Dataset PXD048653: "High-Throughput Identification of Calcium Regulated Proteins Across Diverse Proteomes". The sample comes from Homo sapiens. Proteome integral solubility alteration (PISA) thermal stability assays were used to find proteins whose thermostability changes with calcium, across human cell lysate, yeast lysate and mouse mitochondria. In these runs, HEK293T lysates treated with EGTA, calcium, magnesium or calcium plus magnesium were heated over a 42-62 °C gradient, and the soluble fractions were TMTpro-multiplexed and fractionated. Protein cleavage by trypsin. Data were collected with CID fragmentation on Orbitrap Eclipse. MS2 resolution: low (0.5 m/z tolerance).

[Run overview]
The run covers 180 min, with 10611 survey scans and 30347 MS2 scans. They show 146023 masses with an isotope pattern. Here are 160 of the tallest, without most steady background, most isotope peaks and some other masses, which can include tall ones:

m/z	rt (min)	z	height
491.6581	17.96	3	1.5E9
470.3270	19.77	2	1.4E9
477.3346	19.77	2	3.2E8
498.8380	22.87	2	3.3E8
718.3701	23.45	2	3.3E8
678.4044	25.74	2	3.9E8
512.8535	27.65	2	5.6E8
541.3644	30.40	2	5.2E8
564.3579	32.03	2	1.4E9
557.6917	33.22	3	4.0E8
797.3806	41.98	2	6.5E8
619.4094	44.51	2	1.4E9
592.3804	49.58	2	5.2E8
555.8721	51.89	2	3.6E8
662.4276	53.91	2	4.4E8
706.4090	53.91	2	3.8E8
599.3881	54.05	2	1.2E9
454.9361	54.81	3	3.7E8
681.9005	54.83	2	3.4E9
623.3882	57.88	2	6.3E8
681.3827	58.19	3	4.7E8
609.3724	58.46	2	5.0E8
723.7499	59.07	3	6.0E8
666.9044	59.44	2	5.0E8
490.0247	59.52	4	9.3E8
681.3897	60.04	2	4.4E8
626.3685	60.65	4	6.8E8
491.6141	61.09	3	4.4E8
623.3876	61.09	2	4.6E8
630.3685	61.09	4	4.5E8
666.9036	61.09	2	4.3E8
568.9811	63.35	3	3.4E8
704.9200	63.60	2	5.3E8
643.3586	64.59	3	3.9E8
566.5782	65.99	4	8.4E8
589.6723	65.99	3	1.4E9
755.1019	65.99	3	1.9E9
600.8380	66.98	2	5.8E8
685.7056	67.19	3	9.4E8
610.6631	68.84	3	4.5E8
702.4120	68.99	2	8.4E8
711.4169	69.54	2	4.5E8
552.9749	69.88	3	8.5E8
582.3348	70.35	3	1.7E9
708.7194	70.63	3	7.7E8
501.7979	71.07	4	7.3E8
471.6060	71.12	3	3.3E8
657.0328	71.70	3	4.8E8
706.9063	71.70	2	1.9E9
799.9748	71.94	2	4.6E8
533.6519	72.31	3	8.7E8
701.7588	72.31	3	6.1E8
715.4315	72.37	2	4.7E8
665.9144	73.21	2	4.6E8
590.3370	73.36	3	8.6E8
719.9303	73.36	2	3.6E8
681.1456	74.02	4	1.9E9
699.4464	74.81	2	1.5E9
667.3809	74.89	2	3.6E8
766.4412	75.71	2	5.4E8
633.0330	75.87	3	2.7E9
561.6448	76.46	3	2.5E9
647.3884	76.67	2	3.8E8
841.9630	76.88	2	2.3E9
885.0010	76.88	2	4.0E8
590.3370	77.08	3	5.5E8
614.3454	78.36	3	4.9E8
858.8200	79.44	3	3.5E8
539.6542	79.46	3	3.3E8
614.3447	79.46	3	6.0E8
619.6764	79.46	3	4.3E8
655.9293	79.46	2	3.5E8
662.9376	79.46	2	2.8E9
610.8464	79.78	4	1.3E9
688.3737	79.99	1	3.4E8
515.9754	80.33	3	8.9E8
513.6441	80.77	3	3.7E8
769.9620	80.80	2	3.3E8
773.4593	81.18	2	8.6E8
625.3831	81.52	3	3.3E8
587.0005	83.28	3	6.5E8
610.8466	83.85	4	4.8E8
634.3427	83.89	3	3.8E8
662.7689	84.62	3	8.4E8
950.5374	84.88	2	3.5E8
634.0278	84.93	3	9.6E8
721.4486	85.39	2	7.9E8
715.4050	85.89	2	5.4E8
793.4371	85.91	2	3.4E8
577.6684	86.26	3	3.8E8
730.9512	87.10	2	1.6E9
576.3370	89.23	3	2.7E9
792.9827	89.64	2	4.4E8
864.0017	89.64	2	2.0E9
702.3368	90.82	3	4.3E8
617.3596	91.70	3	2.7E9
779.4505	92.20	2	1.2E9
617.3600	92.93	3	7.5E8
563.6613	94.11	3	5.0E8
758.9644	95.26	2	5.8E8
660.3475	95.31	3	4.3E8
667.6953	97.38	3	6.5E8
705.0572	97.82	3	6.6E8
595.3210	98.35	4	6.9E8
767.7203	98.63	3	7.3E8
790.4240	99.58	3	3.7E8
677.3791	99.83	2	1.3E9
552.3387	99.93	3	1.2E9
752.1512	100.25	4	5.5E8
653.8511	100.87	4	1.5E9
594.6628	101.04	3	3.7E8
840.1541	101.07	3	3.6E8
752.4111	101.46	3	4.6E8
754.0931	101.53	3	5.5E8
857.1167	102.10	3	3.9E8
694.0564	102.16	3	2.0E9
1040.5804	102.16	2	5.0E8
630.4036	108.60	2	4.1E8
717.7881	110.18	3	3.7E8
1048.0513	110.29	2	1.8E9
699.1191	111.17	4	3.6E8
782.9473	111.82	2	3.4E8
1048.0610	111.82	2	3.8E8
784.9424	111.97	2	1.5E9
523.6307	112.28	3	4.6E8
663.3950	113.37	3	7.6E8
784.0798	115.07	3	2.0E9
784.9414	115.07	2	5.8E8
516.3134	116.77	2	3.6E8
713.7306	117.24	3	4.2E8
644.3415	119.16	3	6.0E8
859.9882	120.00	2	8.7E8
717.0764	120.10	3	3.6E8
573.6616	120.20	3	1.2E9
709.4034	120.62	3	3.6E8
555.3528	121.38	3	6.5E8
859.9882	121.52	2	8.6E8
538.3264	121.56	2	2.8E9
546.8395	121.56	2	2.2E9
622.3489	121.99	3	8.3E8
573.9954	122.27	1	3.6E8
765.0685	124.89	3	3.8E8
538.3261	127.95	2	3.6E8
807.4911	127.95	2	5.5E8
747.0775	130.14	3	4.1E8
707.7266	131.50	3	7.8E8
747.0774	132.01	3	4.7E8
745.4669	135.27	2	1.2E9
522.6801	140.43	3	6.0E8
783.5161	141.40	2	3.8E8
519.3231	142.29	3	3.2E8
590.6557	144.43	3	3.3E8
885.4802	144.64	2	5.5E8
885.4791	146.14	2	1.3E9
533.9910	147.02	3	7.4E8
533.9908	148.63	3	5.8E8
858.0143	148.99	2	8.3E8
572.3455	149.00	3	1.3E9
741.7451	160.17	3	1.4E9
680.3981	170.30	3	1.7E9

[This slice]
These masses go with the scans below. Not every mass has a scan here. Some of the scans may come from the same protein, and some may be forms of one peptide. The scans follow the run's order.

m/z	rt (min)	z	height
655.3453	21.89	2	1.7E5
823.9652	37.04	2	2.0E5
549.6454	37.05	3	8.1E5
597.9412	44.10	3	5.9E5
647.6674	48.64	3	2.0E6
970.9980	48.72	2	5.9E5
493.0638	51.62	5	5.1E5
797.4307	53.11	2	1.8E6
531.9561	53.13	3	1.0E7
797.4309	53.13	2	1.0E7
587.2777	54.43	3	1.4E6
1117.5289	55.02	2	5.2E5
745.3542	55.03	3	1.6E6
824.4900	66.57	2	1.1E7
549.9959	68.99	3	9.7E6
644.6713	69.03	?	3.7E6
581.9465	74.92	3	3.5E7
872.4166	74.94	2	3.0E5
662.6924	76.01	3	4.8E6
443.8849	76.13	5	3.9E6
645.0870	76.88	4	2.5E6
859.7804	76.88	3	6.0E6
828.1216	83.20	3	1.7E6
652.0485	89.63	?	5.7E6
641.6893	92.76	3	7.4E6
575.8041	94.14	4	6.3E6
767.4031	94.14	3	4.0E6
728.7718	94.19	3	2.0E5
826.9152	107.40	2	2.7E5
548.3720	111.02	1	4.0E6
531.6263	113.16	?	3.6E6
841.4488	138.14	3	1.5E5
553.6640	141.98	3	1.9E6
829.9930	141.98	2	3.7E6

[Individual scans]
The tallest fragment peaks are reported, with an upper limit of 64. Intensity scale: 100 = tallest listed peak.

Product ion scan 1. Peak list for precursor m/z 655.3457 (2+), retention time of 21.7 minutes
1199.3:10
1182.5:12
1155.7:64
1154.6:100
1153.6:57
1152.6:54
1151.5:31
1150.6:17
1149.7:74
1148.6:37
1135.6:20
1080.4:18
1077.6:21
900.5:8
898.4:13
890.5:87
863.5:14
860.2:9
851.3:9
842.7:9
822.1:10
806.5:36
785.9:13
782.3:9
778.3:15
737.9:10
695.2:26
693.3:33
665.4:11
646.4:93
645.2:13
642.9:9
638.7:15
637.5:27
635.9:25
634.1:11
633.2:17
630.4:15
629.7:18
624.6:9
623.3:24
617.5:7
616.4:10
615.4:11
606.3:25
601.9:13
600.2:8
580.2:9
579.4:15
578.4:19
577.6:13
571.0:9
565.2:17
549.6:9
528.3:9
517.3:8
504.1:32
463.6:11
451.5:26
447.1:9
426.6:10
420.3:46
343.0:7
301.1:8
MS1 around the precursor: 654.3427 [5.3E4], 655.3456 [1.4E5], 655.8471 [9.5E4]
Interpreted peaks:
447.1 y4
504.1 y5 +G
890.5 y8 +C(cam)LI
420.3 b1 +(tmtpro)-D
693.3 b3 +C(cam)L
806.5 b4 +I
863.5 b5 +G
1135.6 b8 +SGQ
665.4 a3
646.4 p-H2O^2
Match: (tmtpro)-DC(cam)LIGSGQR, firm

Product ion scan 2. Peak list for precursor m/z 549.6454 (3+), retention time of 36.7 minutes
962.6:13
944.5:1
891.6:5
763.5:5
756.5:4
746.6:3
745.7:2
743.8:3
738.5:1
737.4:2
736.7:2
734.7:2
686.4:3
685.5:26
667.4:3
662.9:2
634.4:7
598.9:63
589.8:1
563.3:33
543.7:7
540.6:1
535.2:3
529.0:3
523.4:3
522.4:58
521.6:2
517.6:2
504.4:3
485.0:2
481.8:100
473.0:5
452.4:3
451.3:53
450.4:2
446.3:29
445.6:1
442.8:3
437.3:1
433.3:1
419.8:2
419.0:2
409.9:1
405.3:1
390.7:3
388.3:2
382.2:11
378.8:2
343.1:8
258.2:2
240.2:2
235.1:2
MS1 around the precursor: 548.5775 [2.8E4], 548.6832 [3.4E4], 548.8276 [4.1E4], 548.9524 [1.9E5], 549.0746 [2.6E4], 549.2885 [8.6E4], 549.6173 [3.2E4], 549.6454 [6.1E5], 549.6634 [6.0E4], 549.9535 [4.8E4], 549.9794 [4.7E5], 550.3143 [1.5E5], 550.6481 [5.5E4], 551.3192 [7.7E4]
Interpreted peaks:
451.3 y1 +K(tmtpro)
522.4 y2 +A
685.5 y3 +Y
756.5 y4 +A
378.8 y4^2
442.8 y5^2 +Q
634.4 b3 +(tmtpro)-TEV
763.5 b4 +E
382.2 b4^2
891.6 b5 +Q
446.3 b5^2
962.6 b6 +A
481.8 b6^2
563.3 b7^2 +Y
598.9 b8^2 +A
504.4 y2-H2O
667.4 y3-H2O
473.0 b6-H2O^2
452.4 y1 M+1
523.4 y2 M+1
686.4 y3 M+1
Match: (tmtpro)-TEVEQAYAK(tmtpro), firm

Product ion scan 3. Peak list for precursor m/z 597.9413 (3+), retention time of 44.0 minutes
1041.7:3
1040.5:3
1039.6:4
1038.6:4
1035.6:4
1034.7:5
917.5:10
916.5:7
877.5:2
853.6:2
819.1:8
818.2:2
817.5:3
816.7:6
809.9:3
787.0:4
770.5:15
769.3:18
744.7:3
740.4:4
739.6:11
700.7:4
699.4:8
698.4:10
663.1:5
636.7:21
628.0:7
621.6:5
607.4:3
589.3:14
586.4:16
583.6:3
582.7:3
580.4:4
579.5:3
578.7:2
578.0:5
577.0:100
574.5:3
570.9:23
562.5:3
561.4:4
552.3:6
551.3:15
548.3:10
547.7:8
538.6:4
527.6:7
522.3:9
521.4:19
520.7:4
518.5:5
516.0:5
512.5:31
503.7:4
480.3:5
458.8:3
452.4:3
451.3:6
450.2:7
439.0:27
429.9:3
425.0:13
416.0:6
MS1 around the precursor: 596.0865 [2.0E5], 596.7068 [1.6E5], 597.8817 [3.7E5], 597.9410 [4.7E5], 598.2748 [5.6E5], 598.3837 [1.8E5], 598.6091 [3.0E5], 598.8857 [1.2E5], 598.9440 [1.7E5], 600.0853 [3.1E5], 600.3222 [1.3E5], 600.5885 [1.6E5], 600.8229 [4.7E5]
Interpreted peaks:
551.3 y5
698.4 y6 +F
769.3 y7 +A
916.5 y8 +M(ox)
458.8 y8^2
636.7 y10^2 +W(diox)H
521.4 b2 +(tmtpro)-TD
739.6 b3 +W(diox)
439.0 b4^2 +H
512.5 b5^2 +M(ox)
547.7 b6^2 +A
552.3 y5 M+1
740.4 b3 M+1
Match: (tmtpro)-TDW(diox)HM(ox)AFTGMSR, good

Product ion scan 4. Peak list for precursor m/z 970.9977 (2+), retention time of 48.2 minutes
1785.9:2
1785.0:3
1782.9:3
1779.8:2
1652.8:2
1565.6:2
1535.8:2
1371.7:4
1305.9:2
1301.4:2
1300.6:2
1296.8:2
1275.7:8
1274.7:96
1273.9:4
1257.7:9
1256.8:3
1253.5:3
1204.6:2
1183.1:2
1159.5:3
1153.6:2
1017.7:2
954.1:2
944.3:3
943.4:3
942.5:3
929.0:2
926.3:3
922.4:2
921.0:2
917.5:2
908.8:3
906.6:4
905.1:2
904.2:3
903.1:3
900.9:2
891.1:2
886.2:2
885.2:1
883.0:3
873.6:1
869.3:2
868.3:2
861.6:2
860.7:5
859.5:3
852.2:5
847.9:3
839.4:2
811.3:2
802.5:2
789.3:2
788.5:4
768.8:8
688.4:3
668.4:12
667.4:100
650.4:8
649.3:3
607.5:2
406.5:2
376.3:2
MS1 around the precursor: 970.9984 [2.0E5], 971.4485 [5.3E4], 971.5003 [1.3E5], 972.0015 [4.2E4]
Interpreted peaks:
667.4 y6
1253.5 y11
1535.8 y14 +GPQ
768.8 y14^2
688.4 b4
802.5 b5 +N
859.5 b6 +G
1159.5 b8 +WN
1274.7 b9 +D
1371.7 b10 +P
1652.8 b13 +PAL
649.3 y6-H2O
650.4 y6-NH3
1257.7 b9-NH3
668.4 y6 M+1
1275.7 b9 M+1
Match: (tmtpro)-TGPQNGWNDPPALNR, firm

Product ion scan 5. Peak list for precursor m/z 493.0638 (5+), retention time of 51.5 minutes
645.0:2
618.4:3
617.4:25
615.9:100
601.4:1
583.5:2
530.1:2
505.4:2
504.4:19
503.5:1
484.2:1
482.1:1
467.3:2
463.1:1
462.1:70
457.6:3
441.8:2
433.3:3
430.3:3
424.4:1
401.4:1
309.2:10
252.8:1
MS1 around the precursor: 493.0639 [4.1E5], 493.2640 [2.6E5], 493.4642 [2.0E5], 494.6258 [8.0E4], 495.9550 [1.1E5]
Interpreted peaks:
430.3 y11^3
530.1 y14^3 +VAE
615.9 y16^3 +PC(cam)
433.3 b1 +(tmtpro)-Q
504.4 b2 +A
617.4 b3 +L
309.2 b3^2
505.4 b2 M+1
618.4 b3 M+1
Match: (tmtpro)-QALPC(cam)VAESPTVHVEVHQR, good

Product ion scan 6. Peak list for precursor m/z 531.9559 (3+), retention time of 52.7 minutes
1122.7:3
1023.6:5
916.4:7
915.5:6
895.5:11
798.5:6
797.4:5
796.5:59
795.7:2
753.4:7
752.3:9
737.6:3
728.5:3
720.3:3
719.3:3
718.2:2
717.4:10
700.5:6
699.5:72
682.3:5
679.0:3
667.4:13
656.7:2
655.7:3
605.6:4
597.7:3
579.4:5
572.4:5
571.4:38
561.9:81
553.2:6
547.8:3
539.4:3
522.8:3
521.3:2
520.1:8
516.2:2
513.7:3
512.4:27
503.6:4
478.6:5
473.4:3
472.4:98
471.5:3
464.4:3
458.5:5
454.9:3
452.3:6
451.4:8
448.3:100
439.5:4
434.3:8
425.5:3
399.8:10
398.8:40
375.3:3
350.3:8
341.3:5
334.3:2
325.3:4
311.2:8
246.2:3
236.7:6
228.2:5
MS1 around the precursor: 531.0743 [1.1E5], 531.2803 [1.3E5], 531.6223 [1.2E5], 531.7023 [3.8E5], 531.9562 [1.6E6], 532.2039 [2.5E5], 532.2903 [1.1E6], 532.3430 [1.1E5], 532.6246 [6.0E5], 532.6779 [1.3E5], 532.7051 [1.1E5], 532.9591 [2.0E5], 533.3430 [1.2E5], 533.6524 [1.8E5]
Interpreted peaks:
246.2 y2 +AR
375.3 y3 +E
472.4 y4 +P
236.7 y4^2
571.4 y5 +V
699.5 y6 +Q
350.3 y6^2
798.5 y7 +V
464.4 y8^2 +E
539.4 b2 +(tmtpro)-FS
667.4 b3 +Q
796.5 b4 +E
398.8 b4^2
895.5 b5 +V
448.3 b5^2
1023.6 b6 +Q
512.4 b6^2
1122.7 b7 +V
561.9 b7^2
228.2 y2-H2O
473.4 y4 M+1
572.4 y5 M+1
700.5 y6 M+1
797.4 b4 M+1
Match: (tmtpro)-FSQEVQVPEAR, firm

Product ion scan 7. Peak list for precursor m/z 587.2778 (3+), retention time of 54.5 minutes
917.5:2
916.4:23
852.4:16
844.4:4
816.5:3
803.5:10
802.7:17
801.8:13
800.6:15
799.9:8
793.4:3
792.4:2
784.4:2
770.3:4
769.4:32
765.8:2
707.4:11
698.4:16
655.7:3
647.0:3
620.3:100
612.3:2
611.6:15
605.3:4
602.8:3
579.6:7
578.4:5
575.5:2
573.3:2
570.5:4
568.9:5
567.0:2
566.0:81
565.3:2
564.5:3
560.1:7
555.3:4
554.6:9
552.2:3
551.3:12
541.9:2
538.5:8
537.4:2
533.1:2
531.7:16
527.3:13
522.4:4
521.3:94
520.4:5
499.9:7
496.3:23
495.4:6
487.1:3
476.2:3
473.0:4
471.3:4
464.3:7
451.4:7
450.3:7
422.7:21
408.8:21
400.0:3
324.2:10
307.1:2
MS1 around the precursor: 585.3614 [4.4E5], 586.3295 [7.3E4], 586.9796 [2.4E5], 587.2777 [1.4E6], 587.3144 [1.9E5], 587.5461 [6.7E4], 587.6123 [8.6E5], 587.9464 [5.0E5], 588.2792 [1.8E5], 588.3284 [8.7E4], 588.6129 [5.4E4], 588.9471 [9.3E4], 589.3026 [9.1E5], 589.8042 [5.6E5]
Against scan 3, this peptide measures about 31.99 Da lighter. Shared peaks include scan 3's b2, y5, y6, y7 and y8. Shifted by that mass, divided by the ion's charge: that scan's b3 to 707.4, b4^2 to 422.7, b5^2 to 496.3, b6^2 to 531.7, y10^2 to 620.3.
Interpreted peaks:
450.3 y4
551.3 y5 +T
698.4 y6 +F
769.4 y7 +A
916.4 y8 +M(ox)
527.3 y9^2 +H
620.3 y10^2 +W
521.3 b2 +(tmtpro)-TD
707.4 b3 +W
844.4 b4 +H
422.7 b4^2
496.3 b5^2 +M(ox)
531.7 b6^2 +A
605.3 b7^2 +F
793.4 b11^2
522.4 b2 M+1
552.2 y5 M+1
770.3 y7 M+1
917.5 y8 M+1
Match: (tmtpro)-TDWHM(ox)AFTGMSR, firm

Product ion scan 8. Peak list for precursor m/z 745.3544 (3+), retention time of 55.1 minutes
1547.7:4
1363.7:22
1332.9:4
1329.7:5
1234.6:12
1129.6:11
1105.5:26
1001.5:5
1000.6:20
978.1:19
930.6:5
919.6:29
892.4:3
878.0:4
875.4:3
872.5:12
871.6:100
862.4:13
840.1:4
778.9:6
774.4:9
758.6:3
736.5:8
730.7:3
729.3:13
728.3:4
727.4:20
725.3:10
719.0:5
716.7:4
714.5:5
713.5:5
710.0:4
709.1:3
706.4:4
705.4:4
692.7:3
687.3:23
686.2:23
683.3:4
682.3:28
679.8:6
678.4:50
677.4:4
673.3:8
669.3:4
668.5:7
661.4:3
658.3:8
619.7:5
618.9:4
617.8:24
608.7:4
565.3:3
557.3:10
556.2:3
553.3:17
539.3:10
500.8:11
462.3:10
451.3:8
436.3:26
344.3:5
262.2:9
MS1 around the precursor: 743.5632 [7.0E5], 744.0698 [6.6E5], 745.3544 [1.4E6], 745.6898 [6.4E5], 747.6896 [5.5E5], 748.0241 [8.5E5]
Interpreted peaks:
262.2 y2 +SR
462.3 y4 +SI
344.3 y6^2 +PQ
871.6 y8 +PS
436.3 y8^2
1000.6 y9 +E
500.8 y9^2
1129.6 y10 +E
565.3 y10^2
658.3 y11^2 +W
778.9 y14^2 +PSG
678.4 b3 +(tmtpro)-DEE
862.4 b5 +PS
919.6 b6 +G
1105.5 b7 +W
553.3 b7^2
1234.6 b8 +E
617.8 b8^2
1363.7 b9 +E
682.3 b9^2
1547.7 b11 +PS
930.6 b14^2 +PQS
673.3 b9-H2O^2
878.0 b13-H2O^2
978.1 b15-H2O^2
774.4 y7 or b11^2
872.5 y8 M+1
1001.5 y9 M+1
Match: (tmtpro)-DEEPSGWEEPSPQSISR, firm

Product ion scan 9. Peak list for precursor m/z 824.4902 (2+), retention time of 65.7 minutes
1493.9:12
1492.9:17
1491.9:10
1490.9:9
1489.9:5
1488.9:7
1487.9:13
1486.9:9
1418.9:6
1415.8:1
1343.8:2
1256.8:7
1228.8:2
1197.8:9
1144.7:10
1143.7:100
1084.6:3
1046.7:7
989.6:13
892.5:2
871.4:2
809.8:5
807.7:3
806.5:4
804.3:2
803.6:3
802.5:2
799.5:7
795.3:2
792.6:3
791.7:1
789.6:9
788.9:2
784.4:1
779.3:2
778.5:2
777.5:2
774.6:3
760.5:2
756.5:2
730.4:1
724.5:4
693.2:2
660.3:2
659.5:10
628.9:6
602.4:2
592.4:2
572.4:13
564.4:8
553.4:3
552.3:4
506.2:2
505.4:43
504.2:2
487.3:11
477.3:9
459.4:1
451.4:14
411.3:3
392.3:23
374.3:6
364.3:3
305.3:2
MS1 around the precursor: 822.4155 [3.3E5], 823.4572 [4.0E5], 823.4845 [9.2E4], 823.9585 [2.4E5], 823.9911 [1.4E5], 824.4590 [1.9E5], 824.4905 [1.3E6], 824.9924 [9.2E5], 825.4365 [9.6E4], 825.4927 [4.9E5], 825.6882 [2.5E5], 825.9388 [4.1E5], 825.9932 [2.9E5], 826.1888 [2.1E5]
Interpreted peaks:
451.4 y1 +K(tmtpro)
564.4 y2 +L
724.5 y3 +C(cam)
989.6 y6 +PAP
1046.7 y7 +G
1143.7 y8 +P
572.4 y8^2
1256.8 y9 +L
628.9 y9^2
392.3 b1 +(tmtpro)-S
505.4 b2 +L
602.4 b3 +P
659.5 b4 +G
1084.6 b8
1197.8 b9 +L
803.6 y4-H2O
487.3 b2-H2O
364.3 a1
477.3 a2
799.5 a6
506.2 b2 M+1
660.3 b4 M+1
1144.7 y8 M+1
Match: (tmtpro)-SLPGPAPC(cam)LK(tmtpro), firm

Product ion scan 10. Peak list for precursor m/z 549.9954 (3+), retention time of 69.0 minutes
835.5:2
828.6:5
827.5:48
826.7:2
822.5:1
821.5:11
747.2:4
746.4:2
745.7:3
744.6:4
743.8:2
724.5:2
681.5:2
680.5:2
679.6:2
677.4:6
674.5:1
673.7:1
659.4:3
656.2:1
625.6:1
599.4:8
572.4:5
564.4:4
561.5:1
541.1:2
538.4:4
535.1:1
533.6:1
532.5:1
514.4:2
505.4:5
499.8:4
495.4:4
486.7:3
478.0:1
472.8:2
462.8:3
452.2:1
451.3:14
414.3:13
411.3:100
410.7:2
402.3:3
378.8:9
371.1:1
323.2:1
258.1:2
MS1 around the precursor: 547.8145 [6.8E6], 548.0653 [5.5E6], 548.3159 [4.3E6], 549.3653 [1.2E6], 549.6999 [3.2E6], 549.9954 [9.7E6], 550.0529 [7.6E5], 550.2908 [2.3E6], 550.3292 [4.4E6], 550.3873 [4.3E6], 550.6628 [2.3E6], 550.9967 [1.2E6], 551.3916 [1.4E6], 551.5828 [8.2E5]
The same neutral mass as scan 9, at another charge, but 3 min later. The peaks in common include that scan's b2, b4, y1, y2 and y8^2.
Interpreted peaks:
451.3 y1 +K(tmtpro)
564.4 y2 +L
821.5 y4 +PC(cam)
411.3 y4^2
495.4 y6^2 +PA
572.4 y8^2 +PG
505.4 b2 +(tmtpro)-SL
659.4 b4 +PG
378.8 b5^2 +P
827.5 b6 +A
414.3 b6^2
462.8 b7^2 +P
599.4 b9^2 +C(cam)L
452.2 y1 M+1
822.5 y4 M+1
828.6 b6 M+1
Match: (tmtpro)-SLPGPAPC(cam)LK(tmtpro), firm

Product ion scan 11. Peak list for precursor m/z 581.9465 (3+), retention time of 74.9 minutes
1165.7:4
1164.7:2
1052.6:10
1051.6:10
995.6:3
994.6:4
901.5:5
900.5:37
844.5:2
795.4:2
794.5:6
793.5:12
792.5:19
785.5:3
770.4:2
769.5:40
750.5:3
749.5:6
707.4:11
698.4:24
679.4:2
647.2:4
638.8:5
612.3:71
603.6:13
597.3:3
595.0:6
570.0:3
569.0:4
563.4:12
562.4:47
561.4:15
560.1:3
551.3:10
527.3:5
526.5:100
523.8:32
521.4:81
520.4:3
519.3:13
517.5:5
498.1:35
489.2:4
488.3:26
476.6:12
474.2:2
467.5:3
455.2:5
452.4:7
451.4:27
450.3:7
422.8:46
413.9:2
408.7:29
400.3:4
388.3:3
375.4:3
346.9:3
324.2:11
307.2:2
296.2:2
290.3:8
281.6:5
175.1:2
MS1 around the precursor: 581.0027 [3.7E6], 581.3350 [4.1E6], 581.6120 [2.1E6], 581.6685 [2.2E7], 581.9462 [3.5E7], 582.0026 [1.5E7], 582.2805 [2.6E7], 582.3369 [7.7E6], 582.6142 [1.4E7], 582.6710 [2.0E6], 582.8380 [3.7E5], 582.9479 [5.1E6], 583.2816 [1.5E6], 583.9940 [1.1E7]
Compared with scan 7, this peptide measures about 15.99 Da lighter. Shared peaks include that scan's b2, b3, b4, b4^2, y4, y5, y6 and y7. Moved by the same mass, divided by the ion's charge: scan 7's b5^2 to 488.3, b6^2 to 523.8, b7^2 to 597.3, b11^2 to 785.5, y8 to 900.5.
Interpreted peaks:
175.1 y1 +R
450.3 y4 +GMS
551.3 y5 +T
698.4 y6 +F
769.5 y7 +A
900.5 y8 +M
519.3 y9^2 +H
612.3 y10^2 +W
408.7 y10^3
521.4 b2 +(tmtpro)-TD
707.4 b3 +W
844.5 b4 +H
422.8 b4^2
488.3 b5^2 +M
523.8 b6^2 +A
597.3 b7^2 +F
785.5 b11^2
638.8 b8-H2O^2
679.4 a3
770.4 y7 M+1
901.5 y8 M+1
Match: (tmtpro)-TDWHMAFTGMSR, firm

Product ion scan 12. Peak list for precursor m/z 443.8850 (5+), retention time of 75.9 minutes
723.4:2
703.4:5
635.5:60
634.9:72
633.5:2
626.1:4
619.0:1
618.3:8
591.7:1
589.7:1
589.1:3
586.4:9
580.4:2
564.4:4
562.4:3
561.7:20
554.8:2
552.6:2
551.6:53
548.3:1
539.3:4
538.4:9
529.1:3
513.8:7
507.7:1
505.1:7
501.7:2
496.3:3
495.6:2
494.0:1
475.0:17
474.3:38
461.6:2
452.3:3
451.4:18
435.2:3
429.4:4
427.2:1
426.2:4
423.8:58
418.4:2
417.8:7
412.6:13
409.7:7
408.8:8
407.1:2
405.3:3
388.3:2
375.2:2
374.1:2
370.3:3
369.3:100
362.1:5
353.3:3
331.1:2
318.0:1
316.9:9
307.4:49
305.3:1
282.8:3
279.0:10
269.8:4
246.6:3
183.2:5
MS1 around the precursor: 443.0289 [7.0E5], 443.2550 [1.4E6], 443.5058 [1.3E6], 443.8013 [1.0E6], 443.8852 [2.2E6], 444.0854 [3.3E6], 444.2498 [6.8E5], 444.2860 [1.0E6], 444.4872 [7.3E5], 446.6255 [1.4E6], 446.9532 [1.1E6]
Interpreted peaks:
451.4 y1 +K(tmtpro)
564.4 y2 +L
529.1 y6^2
586.4 y7^2 +D
634.9 y8^2 +P
423.8 y8^3
369.3 b1^2 +(tmtpro)-K(tmtpro)
474.3 b3^2 +PI
551.6 b9^3
452.3 y1 M+1
Match: (tmtpro)-K(tmtpro)PIPDEHLILK(tmtpro), good

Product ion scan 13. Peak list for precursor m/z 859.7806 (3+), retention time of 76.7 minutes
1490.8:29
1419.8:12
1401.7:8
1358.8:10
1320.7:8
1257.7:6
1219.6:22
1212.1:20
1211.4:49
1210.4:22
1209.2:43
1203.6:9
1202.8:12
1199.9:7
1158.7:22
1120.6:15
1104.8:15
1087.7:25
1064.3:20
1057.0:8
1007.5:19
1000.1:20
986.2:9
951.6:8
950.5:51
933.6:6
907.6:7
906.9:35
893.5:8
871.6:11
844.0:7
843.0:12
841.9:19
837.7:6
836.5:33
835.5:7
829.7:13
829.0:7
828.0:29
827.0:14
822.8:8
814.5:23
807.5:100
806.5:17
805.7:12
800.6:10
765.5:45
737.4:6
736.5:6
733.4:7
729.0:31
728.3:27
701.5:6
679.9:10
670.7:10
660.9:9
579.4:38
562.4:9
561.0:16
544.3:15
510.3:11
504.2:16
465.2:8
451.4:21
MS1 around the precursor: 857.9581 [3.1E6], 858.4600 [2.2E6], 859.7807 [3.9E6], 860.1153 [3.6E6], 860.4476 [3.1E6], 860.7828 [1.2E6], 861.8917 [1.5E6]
Interpreted peaks:
451.4 y1 +K(tmtpro)
579.4 y2 +Q
765.5 y3 +W
836.5 y4 +A
1087.7 y6 +HN
544.3 y6^2
1158.7 y7 +A
1257.7 y8 +V
1358.8 y9 +T
679.9 y9^2
1057.0 y18^2
465.2 b1 +(tmtpro)-C(cam)
733.4 b5
893.5 b6 +C(cam)
1007.5 b8 +GG
1120.6 b9 +L
561.0 b9^2
1219.6 b10 +V
1320.7 b11 +T
660.9 b11^2
1419.8 b12 +V
1490.8 b13 +A
871.6 b15^2 +HN
906.9 b16^2 +A
1064.3 b18^2 +WQ
933.6 y5-NH3
1401.7 b12-H2O
701.5 b12-H2O^2
805.7 y12-H2O^2 or b14-H2O^2
814.5 b14^2 or y12^2
950.5 y5 or b7
1000.1 y16^2 or b17^2
837.7 y4 M+1
Match: (tmtpro)-C(cam)GGPGC(cam)GGLVTVAHNAWQK(tmtpro), firm

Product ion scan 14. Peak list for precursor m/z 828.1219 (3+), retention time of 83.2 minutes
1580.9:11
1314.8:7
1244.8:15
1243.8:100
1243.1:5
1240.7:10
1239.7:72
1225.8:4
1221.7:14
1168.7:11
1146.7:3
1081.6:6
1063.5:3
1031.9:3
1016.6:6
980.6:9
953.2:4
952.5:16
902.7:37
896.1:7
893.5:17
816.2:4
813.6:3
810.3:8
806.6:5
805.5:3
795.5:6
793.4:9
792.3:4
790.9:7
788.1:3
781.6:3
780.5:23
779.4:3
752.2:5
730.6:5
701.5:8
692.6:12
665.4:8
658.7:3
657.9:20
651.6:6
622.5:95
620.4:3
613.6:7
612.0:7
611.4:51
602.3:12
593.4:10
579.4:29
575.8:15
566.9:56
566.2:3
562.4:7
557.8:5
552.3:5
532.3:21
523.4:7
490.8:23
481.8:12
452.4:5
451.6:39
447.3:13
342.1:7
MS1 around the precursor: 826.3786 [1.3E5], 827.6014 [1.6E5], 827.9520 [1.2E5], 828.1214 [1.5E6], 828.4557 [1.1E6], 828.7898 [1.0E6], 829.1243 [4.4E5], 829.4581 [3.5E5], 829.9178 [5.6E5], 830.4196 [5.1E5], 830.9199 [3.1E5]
Interpreted peaks:
579.4 y2 +QK(tmtpro)
692.6 y3 +L
805.5 y4 +L
902.7 y5 +P
1146.7 y7 +DE
1243.8 y8 +P
622.5 y8^2
1314.8 y9 +A
657.9 y9^2
701.5 y10^2 +S
752.2 y11^2 +T
795.5 y12^2 +S
651.6 b4
780.5 b5 +E
893.5 b6 +L
447.3 b6^2
980.6 b7 +S
490.8 b7^2
1081.6 b8 +T
1168.7 b9 +S
1239.7 b10 +A
620.4 b10^2
1580.9 b13 +PDE
790.9 b13^2
896.1 b15^2 +PL
1016.6 b17^2 +LQ
1225.8 y8-H2O
575.8 b9-H2O^2
1221.7 b10-H2O
611.4 b10-H2O^2
451.6 y1 or y5^2
952.5 b16^2 or y15^2
781.6 b5 M+1
1240.7 b10 M+1
1244.8 y8 M+1
Match: (tmtpro)-TSSAELSTSAPDEPLLQK(tmtpro), firm

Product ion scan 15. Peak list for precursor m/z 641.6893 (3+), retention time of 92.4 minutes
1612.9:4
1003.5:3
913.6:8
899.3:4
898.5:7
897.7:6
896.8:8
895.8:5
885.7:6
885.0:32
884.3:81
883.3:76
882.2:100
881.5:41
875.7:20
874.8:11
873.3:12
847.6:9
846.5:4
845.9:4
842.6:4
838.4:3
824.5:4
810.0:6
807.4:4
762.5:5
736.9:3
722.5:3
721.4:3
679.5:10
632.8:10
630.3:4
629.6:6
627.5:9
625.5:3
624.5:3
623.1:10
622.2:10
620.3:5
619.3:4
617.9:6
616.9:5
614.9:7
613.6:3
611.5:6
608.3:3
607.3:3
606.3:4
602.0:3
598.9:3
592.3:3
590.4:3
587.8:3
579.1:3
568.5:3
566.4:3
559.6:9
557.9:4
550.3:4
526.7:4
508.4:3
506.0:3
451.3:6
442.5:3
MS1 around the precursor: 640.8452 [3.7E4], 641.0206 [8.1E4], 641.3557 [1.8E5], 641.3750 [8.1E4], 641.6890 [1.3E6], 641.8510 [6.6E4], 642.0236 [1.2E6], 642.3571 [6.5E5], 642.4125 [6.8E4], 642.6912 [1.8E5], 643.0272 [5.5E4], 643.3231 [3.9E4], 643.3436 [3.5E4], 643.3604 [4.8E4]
Interpreted peaks:
506.0 y5^2
623.1 y7^2 +YA
566.4 b2 +(tmtpro)-NF
842.6 b4 +LY
913.6 b5 +A
550.3 b6^2 +W
630.3 b7^2 +C(cam)
874.8 b9^2 +GK(tmtpro)
590.4 y2-NH3
807.4 y4-NH3
679.5 b3 or y8^2
Match: (tmtpro)-NFLYAWC(cam)GK(tmtpro)R, good

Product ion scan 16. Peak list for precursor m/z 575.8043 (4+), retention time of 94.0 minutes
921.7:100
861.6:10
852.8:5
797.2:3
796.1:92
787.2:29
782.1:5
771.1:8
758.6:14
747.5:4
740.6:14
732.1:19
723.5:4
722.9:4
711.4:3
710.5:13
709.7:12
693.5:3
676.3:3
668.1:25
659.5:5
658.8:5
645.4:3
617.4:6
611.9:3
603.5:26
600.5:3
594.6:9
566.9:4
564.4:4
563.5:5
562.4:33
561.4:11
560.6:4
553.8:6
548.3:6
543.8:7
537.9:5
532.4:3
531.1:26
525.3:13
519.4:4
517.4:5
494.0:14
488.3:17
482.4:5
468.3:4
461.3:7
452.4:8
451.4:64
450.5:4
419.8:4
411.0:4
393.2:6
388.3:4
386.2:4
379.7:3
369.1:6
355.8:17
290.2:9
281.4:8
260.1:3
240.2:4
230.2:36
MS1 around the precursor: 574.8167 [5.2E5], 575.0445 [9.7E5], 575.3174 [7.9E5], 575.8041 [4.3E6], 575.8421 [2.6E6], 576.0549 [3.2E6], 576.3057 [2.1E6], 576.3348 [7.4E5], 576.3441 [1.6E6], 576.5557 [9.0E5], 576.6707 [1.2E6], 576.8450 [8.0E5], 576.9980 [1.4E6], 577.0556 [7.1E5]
Interpreted peaks:
451.4 y1 +K(tmtpro)
290.2 y2^2 +Q
710.5 y3 +M
355.8 y3^2
525.3 y11^3
386.2 b3 +QEQ
553.8 b11^2
603.5 b12^2 +V
668.1 b13^2 +E
732.1 b14^2 +Q
796.1 b15^2 +Q
861.6 b16^2 +M
561.4 y2-H2O
562.4 y2-NH3
369.1 b3-NH3
594.6 b12-H2O^2
230.2 a2
787.2 y11^2 or b15-H2O^2
452.4 y1 M+1
563.5 y2-NH3 M+1
Match: QEQVTAAVAHAVEQQMQK(tmtpro), firm

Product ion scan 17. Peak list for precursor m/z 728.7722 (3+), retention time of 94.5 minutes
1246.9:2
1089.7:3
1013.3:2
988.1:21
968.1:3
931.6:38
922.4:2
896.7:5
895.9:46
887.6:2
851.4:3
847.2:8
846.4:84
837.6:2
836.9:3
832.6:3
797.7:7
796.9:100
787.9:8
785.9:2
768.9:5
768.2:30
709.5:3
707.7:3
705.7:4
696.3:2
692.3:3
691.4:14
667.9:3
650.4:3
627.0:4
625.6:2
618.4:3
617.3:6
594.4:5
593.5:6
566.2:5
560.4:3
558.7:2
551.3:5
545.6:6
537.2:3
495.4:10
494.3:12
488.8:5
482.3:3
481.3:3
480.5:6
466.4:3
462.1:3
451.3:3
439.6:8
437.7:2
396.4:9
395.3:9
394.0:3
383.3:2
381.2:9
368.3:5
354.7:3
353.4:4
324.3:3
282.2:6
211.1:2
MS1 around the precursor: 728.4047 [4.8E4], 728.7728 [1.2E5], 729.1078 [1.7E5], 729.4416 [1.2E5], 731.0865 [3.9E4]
Interpreted peaks:
768.2 y11^2
796.9 y12^2 +G
846.4 y13^2 +V
895.9 y14^2 +V
691.4 y17^3 +PLA
211.1 b2 +LP
324.3 b3 +L
395.3 b4 +A
494.3 b5 +V
593.5 b6 +V
650.4 b7 +G
851.4 b9 +SN
787.9 y12-H2O^2 or y12-NH3^2
Match: LPLAVVGSNTIIEVNGK(tmtpro)R, firm

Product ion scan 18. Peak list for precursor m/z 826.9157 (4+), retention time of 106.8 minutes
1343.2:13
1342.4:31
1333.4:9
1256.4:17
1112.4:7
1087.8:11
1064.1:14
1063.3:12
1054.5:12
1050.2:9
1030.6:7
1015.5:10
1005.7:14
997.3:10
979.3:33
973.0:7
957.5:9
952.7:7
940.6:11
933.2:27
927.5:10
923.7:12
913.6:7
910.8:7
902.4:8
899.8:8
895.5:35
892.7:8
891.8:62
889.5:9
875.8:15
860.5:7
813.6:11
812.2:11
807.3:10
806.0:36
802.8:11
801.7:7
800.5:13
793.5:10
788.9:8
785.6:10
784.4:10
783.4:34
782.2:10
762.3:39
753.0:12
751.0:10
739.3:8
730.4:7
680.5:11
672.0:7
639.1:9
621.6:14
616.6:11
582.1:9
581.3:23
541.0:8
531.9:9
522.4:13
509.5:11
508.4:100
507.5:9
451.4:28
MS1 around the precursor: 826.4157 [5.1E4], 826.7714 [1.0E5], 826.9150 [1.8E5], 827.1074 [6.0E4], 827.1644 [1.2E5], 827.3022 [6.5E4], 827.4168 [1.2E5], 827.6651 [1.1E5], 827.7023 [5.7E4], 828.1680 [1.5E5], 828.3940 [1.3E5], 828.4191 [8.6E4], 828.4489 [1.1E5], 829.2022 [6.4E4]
Interpreted peaks:
451.4 y1 +K(tmtpro)
508.4 y2 +G
621.6 y3 +I
793.5 y5 +GD
616.6 y9^2
680.5 y10^2 +Q
762.3 y11^2 +Y
875.8 y13^2 +NI
1005.7 y15^2 +ME
1063.3 y16^2 +D
783.4 b4
891.8 b13^2
973.0 b14^2 +Y
1087.8 b16^2 +QT
1256.4 b19^2 +HAE
1342.4 b21^2 +GD
1333.4 b21-H2O^2
509.5 y2 M+1
784.4 b4 M+1
Match: (tmtpro)-TEM(ox)TPVTVDMENIYQTHAEGDIGK(tmtpro) picked at isotope +1, good

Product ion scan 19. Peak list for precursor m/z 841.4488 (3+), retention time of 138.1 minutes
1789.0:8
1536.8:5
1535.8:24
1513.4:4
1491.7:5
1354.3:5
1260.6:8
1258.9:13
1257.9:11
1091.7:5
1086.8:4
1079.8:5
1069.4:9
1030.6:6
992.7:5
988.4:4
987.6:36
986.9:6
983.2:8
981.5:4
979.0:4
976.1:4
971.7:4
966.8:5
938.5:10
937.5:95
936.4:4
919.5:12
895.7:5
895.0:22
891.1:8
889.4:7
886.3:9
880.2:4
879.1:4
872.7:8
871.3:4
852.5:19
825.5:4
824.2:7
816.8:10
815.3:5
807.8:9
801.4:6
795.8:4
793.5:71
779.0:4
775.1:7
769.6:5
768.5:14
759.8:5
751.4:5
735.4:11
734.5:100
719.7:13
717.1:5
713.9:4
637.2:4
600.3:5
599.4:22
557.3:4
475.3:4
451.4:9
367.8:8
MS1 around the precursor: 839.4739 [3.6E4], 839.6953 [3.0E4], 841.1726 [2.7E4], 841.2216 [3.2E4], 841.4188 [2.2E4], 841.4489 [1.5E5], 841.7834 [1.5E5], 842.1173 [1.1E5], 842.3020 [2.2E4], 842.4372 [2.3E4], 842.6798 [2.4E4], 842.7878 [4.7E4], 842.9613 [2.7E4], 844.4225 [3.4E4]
Interpreted peaks:
451.4 y1 +K(tmtpro)
734.5 y3 +PW
367.8 y3^2
987.6 y6 +PGV
793.5 y11^2
751.4 b5
937.5 b6 +W
1260.6 b9 +PPE
1535.8 b11 +FQ
768.5 b11^2
816.8 b12^2 +P
1789.0 b14 +GV
895.0 b14^2
919.5 b6-H2O
807.8 b12-H2O^2
886.3 y12^2 or b14-H2O^2
735.4 y3 M+1
938.5 b6 M+1
988.4 y6 M+1
1536.8 b11 M+1
Match: (tmtpro)-SSNASWPPEFQPGVPWK(tmtpro), good

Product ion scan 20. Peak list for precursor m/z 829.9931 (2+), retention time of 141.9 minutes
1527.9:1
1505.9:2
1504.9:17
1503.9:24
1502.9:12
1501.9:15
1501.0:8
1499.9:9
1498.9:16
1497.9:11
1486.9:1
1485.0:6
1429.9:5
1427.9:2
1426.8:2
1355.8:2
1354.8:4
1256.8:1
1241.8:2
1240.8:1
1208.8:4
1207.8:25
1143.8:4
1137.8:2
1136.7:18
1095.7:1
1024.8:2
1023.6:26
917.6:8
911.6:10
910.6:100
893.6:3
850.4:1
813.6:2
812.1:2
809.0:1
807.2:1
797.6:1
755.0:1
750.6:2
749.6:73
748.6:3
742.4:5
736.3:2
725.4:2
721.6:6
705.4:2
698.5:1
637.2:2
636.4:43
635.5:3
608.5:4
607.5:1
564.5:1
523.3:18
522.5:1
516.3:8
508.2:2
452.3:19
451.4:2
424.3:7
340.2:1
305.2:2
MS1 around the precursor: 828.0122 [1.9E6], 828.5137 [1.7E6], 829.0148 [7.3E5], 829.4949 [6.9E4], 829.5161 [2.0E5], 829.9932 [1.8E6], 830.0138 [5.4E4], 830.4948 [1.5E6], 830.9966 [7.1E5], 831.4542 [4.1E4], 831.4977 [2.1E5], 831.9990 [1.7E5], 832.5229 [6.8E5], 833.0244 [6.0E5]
Interpreted peaks:
516.3 y4
742.4 y6 +PE
813.6 y7 +A
910.6 y8 +P
1023.6 y9 +I
1136.7 y10 +L
1207.8 y11 +A
452.3 b1 +(tmtpro)-F
523.3 b2 +A
636.4 b3 +L
749.6 b4 +I
917.6 b6 +PA
1143.8 b8 +PE
1256.8 b9 +L
1355.8 b10 +V
1485.0 b11 +E
893.6 y8-NH3
424.3 a1
608.5 a3
721.6 a4
750.6 b4 M+1
911.6 y8 M+1
1024.8 y9 M+1
1137.8 y10 M+1
1208.8 y11 M+1
Match: (tmtpro)-FALIPAPELVER, firm

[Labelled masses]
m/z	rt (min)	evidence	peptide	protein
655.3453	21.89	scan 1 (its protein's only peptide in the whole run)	(tmtpro)-DC(cam)LIGSGQR	EIF2B3 (rests on one peptide)
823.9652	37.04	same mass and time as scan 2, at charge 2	(tmtpro)-TEVEQAYAK(tmtpro)	TRIP10
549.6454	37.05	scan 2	(tmtpro)-TEVEQAYAK(tmtpro)	TRIP10
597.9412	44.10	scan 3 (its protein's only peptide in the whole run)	(tmtpro)-TDW(diox)HM(ox)AFTGMSR	PRRC1 (rests on one peptide)
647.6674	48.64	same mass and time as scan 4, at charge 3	(tmtpro)-TGPQNGWNDPPALNR	SEC31A
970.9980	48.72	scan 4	(tmtpro)-TGPQNGWNDPPALNR	SEC31A
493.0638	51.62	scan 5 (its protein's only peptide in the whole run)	(tmtpro)-QALPC(cam)VAESPTVHVEVHQR	TRIP13 (rests on one peptide)
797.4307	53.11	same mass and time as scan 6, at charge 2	(tmtpro)-FSQEVQVPEAR	RRM2B
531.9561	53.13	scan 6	(tmtpro)-FSQEVQVPEAR	RRM2B
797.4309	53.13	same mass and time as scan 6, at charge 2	(tmtpro)-FSQEVQVPEAR	RRM2B
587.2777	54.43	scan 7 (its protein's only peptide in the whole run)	(tmtpro)-TDWHM(ox)AFTGMSR	PRRC1 (rests on one peptide)
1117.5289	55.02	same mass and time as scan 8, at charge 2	(tmtpro)-DEEPSGWEEPSPQSISR	TNRC6B
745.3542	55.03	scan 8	(tmtpro)-DEEPSGWEEPSPQSISR	TNRC6B
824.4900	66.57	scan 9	(tmtpro)-SLPGPAPC(cam)LK(tmtpro)	AMPD2
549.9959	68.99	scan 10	(tmtpro)-SLPGPAPC(cam)LK(tmtpro)	AMPD2
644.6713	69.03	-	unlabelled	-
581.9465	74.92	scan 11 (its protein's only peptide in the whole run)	(tmtpro)-TDWHMAFTGMSR	PRRC1 (rests on one peptide)
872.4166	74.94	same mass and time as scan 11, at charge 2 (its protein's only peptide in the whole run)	(tmtpro)-TDWHMAFTGMSR	PRRC1 (rests on one peptide)
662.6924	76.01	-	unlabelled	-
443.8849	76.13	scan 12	(tmtpro)-K(tmtpro)PIPDEHLILK(tmtpro)	SEC31A
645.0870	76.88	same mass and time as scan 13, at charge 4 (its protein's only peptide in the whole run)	(tmtpro)-C(cam)GGPGC(cam)GGLVTVAHNAWQK(tmtpro)	LAMB1 (rests on one peptide)
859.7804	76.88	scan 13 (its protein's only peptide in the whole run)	(tmtpro)-C(cam)GGPGC(cam)GGLVTVAHNAWQK(tmtpro)	LAMB1 (rests on one peptide)
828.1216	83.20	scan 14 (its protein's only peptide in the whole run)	(tmtpro)-TSSAELSTSAPDEPLLQK(tmtpro)	PRKD1 (rests on one peptide)
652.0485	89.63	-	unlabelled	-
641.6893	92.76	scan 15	(tmtpro)-NFLYAWC(cam)GK(tmtpro)R	DHX9
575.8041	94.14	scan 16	QEQVTAAVAHAVEQQMQK(tmtpro)	CHERP
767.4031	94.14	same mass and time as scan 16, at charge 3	QEQVTAAVAHAVEQQMQK(tmtpro)	CHERP
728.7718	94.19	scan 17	LPLAVVGSNTIIEVNGK(tmtpro)R	SEPTIN7
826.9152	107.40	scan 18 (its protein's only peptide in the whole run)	(tmtpro)-TEM(ox)TPVTVDMENIYQTHAEGDIGK(tmtpro) picked at isotope +1	CRYBG3 (rests on one peptide)
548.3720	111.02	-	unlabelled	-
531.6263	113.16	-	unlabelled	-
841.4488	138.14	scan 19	(tmtpro)-SSNASWPPEFQPGVPWK(tmtpro)	TNRC6B
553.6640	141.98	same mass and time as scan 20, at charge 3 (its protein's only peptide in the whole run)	(tmtpro)-FALIPAPELVER	KLHL14 (rests on one peptide)
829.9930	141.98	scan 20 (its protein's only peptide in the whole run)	(tmtpro)-FALIPAPELVER	KLHL14 (rests on one peptide)

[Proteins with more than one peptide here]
- Scans 4 and 12: 2 peptides of Protein transport protein Sec31A (SEC31A, O94979). These scans cover residues 989-1003 and 1110-1120 of its 1220 residues.
- Scans 8 and 19: 2 peptides of Trinucleotide repeat-containing gene 6B protein (TNRC6B, Q9UPQ9). These scans cover residues 869-885 and 1471-1487 of its 1833 residues.